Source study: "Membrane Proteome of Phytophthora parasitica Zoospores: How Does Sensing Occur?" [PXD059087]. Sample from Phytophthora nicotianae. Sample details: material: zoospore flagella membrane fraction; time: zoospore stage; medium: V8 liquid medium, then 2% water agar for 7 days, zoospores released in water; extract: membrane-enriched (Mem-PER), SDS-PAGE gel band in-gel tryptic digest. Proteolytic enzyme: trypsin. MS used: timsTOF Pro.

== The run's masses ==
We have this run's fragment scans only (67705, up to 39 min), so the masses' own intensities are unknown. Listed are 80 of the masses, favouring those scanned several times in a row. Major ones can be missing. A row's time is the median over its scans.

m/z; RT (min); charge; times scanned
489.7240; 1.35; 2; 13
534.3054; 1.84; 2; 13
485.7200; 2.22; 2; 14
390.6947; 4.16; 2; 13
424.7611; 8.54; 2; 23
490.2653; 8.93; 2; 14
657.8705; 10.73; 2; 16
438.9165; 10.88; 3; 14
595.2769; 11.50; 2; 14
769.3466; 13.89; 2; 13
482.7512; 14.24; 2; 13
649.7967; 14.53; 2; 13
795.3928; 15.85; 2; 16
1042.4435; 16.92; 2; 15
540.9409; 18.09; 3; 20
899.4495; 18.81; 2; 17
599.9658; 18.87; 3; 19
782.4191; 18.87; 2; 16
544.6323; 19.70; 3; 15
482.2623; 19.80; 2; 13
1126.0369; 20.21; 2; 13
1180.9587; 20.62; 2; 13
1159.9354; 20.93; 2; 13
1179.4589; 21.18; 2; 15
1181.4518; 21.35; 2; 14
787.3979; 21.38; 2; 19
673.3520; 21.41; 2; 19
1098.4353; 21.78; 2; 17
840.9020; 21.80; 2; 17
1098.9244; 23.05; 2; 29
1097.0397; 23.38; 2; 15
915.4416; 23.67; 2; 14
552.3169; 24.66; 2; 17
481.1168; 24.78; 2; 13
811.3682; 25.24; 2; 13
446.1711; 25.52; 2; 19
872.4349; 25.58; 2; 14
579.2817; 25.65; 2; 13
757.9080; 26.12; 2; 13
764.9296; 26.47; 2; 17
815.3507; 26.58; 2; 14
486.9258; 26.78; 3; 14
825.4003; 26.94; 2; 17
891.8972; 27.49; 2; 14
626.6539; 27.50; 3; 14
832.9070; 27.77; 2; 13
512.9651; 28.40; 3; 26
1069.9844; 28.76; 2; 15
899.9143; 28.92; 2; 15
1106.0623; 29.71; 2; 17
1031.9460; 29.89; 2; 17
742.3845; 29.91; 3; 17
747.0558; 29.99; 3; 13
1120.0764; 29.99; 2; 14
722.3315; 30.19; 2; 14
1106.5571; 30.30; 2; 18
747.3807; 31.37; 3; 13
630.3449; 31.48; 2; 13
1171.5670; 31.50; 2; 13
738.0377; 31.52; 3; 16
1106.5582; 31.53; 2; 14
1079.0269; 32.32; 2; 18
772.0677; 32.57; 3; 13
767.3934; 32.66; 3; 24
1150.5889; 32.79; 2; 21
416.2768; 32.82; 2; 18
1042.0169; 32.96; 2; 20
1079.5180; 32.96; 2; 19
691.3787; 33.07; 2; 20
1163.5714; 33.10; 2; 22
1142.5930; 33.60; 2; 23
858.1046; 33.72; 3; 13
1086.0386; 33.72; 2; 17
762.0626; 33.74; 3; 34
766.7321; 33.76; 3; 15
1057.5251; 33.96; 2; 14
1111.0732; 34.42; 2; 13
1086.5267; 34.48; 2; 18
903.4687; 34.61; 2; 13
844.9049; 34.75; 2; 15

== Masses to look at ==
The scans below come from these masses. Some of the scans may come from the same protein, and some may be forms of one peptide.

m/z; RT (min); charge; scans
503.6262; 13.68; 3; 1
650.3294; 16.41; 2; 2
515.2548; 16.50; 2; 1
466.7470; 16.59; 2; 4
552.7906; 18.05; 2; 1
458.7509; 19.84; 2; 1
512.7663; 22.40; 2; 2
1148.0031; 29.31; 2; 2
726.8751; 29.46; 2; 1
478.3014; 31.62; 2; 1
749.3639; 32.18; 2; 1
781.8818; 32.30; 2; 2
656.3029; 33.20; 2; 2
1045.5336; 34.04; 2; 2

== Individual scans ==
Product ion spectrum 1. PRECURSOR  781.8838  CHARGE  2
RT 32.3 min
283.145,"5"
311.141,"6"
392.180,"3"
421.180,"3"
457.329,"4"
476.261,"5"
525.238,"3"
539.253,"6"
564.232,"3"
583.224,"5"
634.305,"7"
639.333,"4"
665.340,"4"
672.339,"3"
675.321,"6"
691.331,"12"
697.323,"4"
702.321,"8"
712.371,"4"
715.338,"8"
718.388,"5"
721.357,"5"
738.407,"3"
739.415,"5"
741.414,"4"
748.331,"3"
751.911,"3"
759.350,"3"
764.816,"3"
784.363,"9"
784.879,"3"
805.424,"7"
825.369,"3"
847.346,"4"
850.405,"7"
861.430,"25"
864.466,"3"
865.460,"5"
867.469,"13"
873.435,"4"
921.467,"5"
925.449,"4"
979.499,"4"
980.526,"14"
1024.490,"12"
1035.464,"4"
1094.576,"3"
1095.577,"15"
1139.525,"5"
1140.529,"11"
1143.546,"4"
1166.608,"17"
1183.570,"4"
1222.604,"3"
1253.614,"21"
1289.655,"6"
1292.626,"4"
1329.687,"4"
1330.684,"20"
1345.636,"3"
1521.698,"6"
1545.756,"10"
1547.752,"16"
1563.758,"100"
Suggested sequence: FYLDYGLGGTDVDK
Chance of being right: 90%
Peak identities: a2 = 283.145, b2 = 311.141, b4 = 539.253, y6 = 634.305, y7 = 691.331, b5 = 702.321, b6 = 759.350, y9 = 861.430, y10 = 1024.490, y11 = 1139.525

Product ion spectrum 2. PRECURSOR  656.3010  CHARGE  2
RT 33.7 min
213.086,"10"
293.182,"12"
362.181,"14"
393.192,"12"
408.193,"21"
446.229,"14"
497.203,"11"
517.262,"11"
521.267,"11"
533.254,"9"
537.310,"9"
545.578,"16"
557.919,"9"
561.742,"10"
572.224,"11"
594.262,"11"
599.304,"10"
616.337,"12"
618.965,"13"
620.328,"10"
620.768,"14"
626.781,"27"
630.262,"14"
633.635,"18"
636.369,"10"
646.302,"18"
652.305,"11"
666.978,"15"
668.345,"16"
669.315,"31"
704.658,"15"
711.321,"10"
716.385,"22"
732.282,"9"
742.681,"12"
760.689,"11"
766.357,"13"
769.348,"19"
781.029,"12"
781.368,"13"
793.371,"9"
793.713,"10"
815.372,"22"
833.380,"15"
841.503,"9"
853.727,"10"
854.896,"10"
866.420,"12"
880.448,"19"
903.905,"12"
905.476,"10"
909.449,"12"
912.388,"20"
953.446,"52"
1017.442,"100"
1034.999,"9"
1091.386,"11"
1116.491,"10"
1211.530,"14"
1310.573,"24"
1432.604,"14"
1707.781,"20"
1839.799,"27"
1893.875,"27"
Suggested sequence: FFSDFFQM(ox)AR
Chance of being right: 90%
Peak identities: y3 = 393.192, y6²⁺ = 408.193, b4 = 497.203, y6 = 815.372, y7-H2O = 912.388, y8-CH4SO = 953.446, y8 = 1017.442

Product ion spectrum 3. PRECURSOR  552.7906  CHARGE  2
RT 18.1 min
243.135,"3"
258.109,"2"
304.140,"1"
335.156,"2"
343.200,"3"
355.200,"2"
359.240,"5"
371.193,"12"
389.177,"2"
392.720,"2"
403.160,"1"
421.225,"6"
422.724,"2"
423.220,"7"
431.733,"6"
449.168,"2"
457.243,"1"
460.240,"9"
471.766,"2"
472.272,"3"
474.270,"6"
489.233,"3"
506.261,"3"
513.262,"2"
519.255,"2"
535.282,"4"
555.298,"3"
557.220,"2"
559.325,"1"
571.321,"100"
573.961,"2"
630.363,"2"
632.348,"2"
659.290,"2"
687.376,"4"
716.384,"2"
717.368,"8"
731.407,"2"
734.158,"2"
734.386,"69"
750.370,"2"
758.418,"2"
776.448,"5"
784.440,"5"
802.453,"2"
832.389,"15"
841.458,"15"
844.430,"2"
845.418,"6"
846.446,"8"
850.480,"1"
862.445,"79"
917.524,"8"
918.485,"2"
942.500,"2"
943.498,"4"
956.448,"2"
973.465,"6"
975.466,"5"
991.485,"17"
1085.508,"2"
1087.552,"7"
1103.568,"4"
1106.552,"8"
Suggested sequence: LEQYPDALR
Chance of being right: 99%
Peak identities: b2 = 243.135, internal EQ = 258.109, a3 = 343.200, y3 = 359.240, b3 = 371.193, y7-H2O²⁺ = 422.724, y7²⁺ = 431.733, y4-NH3 = 457.243, y4 = 474.270, y5 = 571.321, y6-H2O = 716.384, y6-NH3 = 717.368, y6 = 734.386, y7-H2O = 844.430, y7-NH3 = 845.418, y7 = 862.445, y8-H2O = 973.465, y8 = 991.485
Probably mixed in: YTGPDLGGAVR, charge 2, m/z 553.29; its peaks: y7 = 687.376, b9 = 832.389, y9 = 841.458, y10 = 942.500

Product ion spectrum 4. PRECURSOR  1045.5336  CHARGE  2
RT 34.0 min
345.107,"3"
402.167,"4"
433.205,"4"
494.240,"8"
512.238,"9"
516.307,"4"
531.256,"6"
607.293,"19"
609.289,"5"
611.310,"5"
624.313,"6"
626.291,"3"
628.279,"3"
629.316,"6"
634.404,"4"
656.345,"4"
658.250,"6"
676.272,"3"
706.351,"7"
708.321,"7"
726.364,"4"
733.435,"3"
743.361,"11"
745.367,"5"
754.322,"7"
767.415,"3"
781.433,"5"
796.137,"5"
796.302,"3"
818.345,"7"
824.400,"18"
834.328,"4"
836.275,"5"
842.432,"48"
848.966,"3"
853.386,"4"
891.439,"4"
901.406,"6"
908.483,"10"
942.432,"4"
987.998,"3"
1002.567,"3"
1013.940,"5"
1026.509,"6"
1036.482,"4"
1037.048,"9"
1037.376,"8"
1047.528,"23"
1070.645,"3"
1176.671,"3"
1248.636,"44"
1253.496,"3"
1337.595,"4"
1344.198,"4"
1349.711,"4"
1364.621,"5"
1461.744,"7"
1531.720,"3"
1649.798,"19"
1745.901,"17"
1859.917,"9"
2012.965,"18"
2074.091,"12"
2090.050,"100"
Suggested sequence: DDLSVVNVPSGVTTVM(ox)LDGR
Chance of being right: 85%
Peak identities: b5-H2O = 512.238, y5 = 607.293, b6-H2O = 611.310, b6 = 629.316, y6 = 706.351, b7 = 743.361, b8 = 842.432, y8-NH3 = 891.439, y19²⁺ = 987.998, b10 = 1026.509, y10-NH3 = 1047.528, y12 = 1248.636, y14 = 1461.744, prec = 2090.050

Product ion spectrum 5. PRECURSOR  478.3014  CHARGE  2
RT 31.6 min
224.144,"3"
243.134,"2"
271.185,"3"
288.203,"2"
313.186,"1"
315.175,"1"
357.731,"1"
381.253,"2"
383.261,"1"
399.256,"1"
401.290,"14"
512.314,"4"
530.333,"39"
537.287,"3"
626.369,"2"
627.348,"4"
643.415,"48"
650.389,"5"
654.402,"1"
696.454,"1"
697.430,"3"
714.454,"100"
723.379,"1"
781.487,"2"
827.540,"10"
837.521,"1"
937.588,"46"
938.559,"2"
Suggested sequence: QLALELLR
Chance of being right: 99%
Peak identities: internal LE = 243.134, y2 = 288.203, b3 = 313.186, y6²⁺ = 357.731, y3 = 401.290, y4 = 530.333, y5 = 643.415, b6-H2O = 650.389, y6-NH3 = 697.430, y6 = 714.454, b7 = 781.487, y7 = 827.540

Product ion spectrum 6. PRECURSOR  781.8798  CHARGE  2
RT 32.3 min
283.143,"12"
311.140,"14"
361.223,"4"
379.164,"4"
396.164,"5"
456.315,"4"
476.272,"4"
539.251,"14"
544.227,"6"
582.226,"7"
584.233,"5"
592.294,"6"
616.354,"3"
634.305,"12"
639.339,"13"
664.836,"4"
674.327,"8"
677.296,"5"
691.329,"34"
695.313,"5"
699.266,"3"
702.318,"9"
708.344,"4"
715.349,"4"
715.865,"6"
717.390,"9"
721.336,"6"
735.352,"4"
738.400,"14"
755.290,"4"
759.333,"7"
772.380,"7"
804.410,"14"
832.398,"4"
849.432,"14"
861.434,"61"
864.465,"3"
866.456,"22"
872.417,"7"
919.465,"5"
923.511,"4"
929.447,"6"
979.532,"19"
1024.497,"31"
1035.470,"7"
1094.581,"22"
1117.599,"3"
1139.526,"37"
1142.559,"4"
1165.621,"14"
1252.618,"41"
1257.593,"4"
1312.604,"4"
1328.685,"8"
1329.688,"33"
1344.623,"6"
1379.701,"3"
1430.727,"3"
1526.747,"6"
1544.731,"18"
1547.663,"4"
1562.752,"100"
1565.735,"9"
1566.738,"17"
The same precursor as scan 1 and at about the same time. Shared peaks include scan 1's b4, b5, b6, y6, y7, y9, y10 and y11.
Suggested sequence: FYLDYGLGGTDVDK
Chance of being right: 99%
Peak identities: a2 = 283.143, b2 = 311.140, b4 = 539.251, y6 = 634.305, y7 = 691.329, b5 = 702.318, y13²⁺ = 708.344, b6 = 759.333, y8 = 804.410, y9 = 861.434, b7 = 872.417, b8 = 929.447, y10 = 1024.497, y11 = 1139.526, y12 = 1252.618, prec = 1562.752
Probably mixed in: MTYADLQVYDLTK, charge 2, m/z 780.89; its peaks: y4 = 476.272, b5 = 582.226, y5 = 639.339, b6 = 695.313, y9 = 1094.581, y10 = 1165.621, y11 = 1328.685

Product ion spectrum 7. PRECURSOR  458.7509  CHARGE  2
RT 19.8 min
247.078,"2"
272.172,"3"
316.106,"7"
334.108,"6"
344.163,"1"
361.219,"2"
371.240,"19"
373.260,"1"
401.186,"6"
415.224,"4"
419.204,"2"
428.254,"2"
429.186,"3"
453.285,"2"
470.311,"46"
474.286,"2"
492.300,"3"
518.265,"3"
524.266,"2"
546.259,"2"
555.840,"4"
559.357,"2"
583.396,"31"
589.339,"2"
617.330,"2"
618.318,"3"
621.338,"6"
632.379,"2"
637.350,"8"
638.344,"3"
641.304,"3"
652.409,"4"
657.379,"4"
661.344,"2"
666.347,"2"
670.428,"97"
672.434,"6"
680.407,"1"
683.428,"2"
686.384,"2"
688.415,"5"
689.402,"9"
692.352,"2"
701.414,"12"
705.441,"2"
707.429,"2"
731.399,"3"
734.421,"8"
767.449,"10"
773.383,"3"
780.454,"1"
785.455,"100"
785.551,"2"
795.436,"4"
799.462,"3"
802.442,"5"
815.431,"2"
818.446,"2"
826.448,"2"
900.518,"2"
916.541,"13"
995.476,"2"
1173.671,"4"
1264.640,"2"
Suggested sequence: MDSLVVPR
Chance of being right: 99%
Peak identities: b2 = 247.078, y2 = 272.172, b3 = 334.108, y3 = 371.240, internal DSLV = 415.224, b4-H2O = 429.186, y4-NH3 = 453.285, y4 = 470.311, a5 = 518.265, b5 = 546.259, y5 = 583.396, y6 = 670.428, y7-H2O = 767.449, y7 = 785.455

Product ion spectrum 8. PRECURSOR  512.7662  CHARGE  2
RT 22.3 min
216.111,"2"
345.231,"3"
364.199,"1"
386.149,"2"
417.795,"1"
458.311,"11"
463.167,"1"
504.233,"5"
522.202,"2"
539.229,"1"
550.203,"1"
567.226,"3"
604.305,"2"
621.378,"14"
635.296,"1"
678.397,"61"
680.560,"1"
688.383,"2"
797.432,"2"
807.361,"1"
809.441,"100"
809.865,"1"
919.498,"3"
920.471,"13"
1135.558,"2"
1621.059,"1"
Suggested sequence: SQMGYILGR
Chance of being right: 99%
Peak identities: y3 = 345.231, b4-H2O = 386.149, y4 = 458.311, a5 = 539.229, b5-NH3 = 550.203, b5 = 567.226, y5 = 621.378, y6 = 678.397, y7 = 809.441, y8-NH3 = 920.471

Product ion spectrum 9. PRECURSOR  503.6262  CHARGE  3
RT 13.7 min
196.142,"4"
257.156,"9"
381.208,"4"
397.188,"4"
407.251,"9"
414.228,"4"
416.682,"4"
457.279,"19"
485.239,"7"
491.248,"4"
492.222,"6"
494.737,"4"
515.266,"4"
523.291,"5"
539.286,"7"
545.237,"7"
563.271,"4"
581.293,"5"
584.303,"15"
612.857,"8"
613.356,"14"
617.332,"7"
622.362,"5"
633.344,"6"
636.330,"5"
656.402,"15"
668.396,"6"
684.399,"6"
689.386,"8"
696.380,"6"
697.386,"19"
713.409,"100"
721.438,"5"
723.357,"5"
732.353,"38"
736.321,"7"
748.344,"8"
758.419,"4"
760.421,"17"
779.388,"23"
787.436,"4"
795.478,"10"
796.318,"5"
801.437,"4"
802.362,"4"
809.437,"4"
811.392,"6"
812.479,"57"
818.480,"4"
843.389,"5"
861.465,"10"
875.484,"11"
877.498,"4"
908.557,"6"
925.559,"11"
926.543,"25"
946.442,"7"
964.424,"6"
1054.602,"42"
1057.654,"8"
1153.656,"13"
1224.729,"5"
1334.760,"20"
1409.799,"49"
Suggested sequence: VGQAVEIVGQAGRPK
Chance of being right: 99%
Peak identities: a3 = 257.156, b6 = 584.303, y12²⁺ = 612.857, b13²⁺ = 633.344, y7-NH3 = 696.380, b7 = 697.386, y7 = 713.409, y8 = 812.479, y9 = 925.559, y10 = 1054.602, y11 = 1153.656, y12 = 1224.729, y13-H2O = 1334.760, y14 = 1409.799

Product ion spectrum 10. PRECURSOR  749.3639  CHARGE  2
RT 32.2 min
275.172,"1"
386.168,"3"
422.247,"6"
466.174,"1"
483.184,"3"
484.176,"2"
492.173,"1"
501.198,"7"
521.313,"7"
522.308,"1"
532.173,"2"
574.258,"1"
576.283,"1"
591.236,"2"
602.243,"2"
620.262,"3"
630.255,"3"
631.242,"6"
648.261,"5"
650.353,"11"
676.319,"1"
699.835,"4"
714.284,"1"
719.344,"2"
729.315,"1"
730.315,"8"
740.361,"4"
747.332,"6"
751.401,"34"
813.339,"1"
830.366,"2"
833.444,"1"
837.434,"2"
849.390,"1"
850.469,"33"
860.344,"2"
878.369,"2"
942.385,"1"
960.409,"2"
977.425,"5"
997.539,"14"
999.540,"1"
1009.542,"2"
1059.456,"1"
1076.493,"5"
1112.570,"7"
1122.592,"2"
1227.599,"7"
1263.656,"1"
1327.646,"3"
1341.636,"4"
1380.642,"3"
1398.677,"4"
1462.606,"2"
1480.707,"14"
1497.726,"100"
Suggested sequence: VGNDDFVTEVFQK
Chance of being right: 99%
Peak identities: y2 = 275.172, b4 = 386.168, b5-H2O = 483.184, internal NDDF = 492.173, b5 = 501.198, y4 = 521.313, b6-H2O = 630.255, b6-NH3 = 631.242, b6 = 648.261, y5 = 650.353, y12²⁺ = 699.835, b7-H2O = 729.315, b7-NH3 = 730.315, prec-H2O²⁺ = 740.361, b7 = 747.332, y6 = 751.401, b8-H2O = 830.366, y7-NH3 = 833.444, y7 = 850.469, b9 = 977.425, y8 = 997.539, b10-NH3 = 1059.456, b10 = 1076.493, y9 = 1112.570, y10 = 1227.599, y11 = 1341.636, y12-H2O = 1380.642, prec = 1497.726

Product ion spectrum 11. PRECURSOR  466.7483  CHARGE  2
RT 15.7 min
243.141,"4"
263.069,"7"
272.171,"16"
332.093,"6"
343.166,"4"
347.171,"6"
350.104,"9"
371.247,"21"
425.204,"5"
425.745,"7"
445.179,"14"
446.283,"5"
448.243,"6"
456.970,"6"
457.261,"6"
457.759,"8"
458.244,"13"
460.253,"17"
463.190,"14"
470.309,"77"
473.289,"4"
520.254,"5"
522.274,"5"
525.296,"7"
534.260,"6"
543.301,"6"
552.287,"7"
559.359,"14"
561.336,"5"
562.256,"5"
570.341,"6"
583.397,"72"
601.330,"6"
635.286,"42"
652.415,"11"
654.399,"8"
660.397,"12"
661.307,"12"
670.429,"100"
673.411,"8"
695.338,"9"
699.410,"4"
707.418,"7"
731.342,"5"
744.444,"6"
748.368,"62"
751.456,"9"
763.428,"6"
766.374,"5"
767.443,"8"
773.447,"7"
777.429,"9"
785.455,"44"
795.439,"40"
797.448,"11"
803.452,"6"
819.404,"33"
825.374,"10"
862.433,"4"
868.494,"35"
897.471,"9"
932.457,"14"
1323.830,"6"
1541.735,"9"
Compared with scan 7, this peptide measures about 15.99 Da heavier. Shared peaks include that scan's y2, y3, y4, y5, y6 and y7. Moved by the same mass: scan 7's b2 to 263.069, b3 to 350.104, b5 to 562.256.
Suggested sequence: M(ox)DSLVVPR
Chance of being right: 99%
Peak identities: b2 = 263.069, y2 = 272.171, b3-H2O = 332.093, b3 = 350.104, y3 = 371.247, b4-H2O = 445.179, prec-NH3²⁺ = 458.244, b4 = 463.190, y4 = 470.309, a5 = 534.260, b5 = 562.256, y5 = 583.397, y6-H2O = 652.415, y6 = 670.429, y7-H2O = 767.443, y7 = 785.455

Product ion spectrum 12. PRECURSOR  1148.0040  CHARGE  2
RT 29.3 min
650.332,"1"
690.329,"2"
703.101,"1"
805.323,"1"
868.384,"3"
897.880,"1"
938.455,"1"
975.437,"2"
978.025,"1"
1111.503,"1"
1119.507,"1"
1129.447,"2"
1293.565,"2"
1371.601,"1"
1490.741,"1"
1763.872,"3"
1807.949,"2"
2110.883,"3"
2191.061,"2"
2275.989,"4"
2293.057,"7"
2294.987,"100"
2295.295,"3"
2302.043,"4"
Suggested sequence: unknown

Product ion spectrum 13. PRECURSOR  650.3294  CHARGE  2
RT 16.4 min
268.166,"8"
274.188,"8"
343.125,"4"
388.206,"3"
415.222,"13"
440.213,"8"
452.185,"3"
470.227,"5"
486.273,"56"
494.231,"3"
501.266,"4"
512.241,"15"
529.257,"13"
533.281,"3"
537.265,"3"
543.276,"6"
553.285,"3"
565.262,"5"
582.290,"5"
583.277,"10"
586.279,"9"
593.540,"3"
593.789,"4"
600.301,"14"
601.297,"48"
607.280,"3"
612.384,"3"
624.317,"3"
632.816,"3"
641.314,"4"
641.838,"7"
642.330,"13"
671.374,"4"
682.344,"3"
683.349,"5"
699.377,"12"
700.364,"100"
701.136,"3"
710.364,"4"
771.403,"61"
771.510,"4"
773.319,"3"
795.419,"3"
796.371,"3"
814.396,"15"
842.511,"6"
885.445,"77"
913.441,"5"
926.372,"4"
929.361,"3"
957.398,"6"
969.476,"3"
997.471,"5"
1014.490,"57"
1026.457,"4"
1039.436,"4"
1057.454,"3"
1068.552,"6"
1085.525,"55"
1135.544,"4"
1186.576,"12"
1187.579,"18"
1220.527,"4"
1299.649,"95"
Suggested sequence: ITAENAVDPDVR
Chance of being right: 99%
Peak identities: b3-H2O = 268.166, y2 = 274.188, b4 = 415.222, y4 = 486.273, a5 = 501.266, b5-NH3 = 512.241, b5 = 529.257, b6-H2O = 582.290, b6-NH3 = 583.277, y11²⁺ = 593.789, b6 = 600.301, y5 = 601.297, a7 = 671.374, b7-NH3 = 682.344, b7 = 699.377, y6 = 700.364, y7 = 771.403, b8 = 814.396, y8 = 885.445, y9-NH3 = 997.471, y9 = 1014.490, y10 = 1085.525, y11 = 1186.576

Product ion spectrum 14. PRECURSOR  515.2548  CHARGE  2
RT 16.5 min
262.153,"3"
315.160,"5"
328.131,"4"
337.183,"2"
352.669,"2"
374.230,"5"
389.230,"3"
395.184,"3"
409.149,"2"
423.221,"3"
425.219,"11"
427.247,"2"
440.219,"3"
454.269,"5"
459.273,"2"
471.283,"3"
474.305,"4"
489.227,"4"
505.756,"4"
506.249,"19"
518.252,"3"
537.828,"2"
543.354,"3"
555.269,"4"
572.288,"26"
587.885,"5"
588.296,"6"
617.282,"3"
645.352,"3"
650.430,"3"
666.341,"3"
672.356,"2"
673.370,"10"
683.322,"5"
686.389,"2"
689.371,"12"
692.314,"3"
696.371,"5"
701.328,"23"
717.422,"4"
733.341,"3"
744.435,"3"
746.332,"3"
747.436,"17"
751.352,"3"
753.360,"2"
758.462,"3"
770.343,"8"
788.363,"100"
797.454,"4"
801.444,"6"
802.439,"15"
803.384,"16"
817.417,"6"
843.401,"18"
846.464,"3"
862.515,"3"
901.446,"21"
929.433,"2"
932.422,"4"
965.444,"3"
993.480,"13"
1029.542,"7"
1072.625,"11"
Suggested sequence: QLSEFYSR
Chance of being right: 99%
Peak identities: y2 = 262.153, y3 = 425.219, b4-H2O = 440.219, prec-H2O²⁺ = 506.249, y4 = 572.288, y5-H2O = 683.322, y5 = 701.328, y6-H2O = 770.343, y6 = 788.363, y7 = 901.446

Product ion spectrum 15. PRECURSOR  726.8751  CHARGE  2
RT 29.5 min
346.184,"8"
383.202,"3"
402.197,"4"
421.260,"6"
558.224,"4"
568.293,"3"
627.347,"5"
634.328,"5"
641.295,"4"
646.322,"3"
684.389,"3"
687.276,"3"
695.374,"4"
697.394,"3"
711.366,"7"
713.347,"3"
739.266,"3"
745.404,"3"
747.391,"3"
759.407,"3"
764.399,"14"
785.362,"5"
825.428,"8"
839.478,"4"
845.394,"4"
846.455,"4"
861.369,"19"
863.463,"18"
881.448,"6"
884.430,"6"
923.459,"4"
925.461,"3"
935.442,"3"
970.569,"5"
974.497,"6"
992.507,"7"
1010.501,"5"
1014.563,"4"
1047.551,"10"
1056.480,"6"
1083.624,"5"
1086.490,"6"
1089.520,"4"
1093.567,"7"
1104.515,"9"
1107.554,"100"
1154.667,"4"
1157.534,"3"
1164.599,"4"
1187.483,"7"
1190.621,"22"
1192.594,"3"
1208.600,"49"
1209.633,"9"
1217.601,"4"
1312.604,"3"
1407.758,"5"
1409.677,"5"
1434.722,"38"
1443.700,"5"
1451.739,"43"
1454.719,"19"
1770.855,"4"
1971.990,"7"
Suggested sequence: LMTPEGNTWLYK
Chance of being right: 35%
Peak identities: b3 = 346.184, y7 = 881.448, y8 = 1010.501, y9 = 1107.554, y10 = 1208.600

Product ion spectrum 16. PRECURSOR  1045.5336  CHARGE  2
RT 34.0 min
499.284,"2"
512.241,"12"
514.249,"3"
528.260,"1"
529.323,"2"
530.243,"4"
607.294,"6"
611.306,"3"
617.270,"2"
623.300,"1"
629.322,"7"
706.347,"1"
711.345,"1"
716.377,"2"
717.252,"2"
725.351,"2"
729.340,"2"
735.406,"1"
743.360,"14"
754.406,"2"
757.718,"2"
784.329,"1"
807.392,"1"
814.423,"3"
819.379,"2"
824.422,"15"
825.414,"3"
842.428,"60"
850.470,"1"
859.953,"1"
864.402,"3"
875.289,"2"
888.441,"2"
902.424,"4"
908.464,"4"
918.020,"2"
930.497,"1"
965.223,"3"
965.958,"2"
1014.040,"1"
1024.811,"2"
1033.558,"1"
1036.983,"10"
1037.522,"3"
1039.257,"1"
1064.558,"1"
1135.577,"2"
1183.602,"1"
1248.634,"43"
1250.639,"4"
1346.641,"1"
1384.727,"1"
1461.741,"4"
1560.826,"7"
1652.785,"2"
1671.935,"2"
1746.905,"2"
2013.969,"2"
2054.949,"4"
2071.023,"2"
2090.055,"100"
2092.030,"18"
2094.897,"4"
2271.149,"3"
Same precursor as scan 4 and at about the same time. The peaks in common include scan 4's b6, b7, b8, y5, y6, y12 and y14.
Suggested sequence: DDLSVVNVPSGVTTVM(ox)LDGR
Chance of being right: 99%
Peak identities: b5-H2O = 512.241, b5 = 530.243, y5 = 607.294, b6-H2O = 611.306, b6 = 629.322, y6 = 706.347, b7-H2O = 725.351, b7 = 743.360, y7 = 807.392, b8-H2O = 824.422, b8-NH3 = 825.414, b8 = 842.428, y8 = 908.464, y18²⁺ = 930.497, y10 = 1064.558, y12 = 1248.634, y14 = 1461.741, y15 = 1560.826, y17 = 1746.905, prec = 2090.055

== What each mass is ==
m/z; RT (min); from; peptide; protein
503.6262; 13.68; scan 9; VGQAVEIVGQAGRPK; 26S proteasome non-ATPase regulatory subunit 2 (A0A0W8C925)
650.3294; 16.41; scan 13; ITAENAVDPDVR; 26S proteasome non-ATPase regulatory subunit 2 (A0A0W8C925)
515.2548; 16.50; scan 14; QLSEFYSR; 26S proteasome non-ATPase regulatory subunit 2 (A0A0W8C925)
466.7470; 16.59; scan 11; M(ox)DSLVVPR; CSC1 protein 1 (A0A0W8B5J6)
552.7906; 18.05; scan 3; LEQYPDALR; 26S proteasome non-ATPase regulatory subunit 2 (A0A0W8C925)
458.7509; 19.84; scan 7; MDSLVVPR; CSC1 protein 1 (A0A0W8B5J6)
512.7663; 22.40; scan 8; SQMGYILGR; 26S proteasome non-ATPase regulatory subunit 2 (A0A0W8C925)
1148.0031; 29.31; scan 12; unknown; -
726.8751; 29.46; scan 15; LMTPEGNTWLYK (only a guess); 26S proteasome non-ATPase regulatory subunit 2 (A0A0W8C925), if the peptide is right
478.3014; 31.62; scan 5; QLALELLR; 26S proteasome non-ATPase regulatory subunit 2 (A0A0W8C925)
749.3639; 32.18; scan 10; VGNDDFVTEVFQK; 26S proteasome non-ATPase regulatory subunit 2 (A0A0W8C925)
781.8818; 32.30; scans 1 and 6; FYLDYGLGGTDVDK; CSC1 protein 1 (A0A0W8B5J6)
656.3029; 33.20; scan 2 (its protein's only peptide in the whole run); FFSDFFQM(ox)AR; glucan endo-1,3-beta-D-glucosidase (A0A0W8CHE2) (rests on one peptide)
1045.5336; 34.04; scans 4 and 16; DDLSVVNVPSGVTTVM(ox)LDGR; CSC1 protein 1 (A0A0W8B5J6)

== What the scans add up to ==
- Scans 1, 4, 6, 7, 11 and 16: 3 peptides of CSC1 protein 1 (AM587_10016483, A0A0W8B5J6). These scans cover residues 1187-1206, 1236-1243 and 1273-1286 of its 2224 residues.
- Scans 3, 5, 8, 9, 10, 13 and 14: 7 peptides of 26S proteasome non-ATPase regulatory subunit 2 (AM587_10011045, A0A0W8C925). These scans cover residues 69-76, 173-184, 264-272, 277-289, 297-305, 734-741 and 833-847 of its 1374 residues. Scan 15 may belong here too.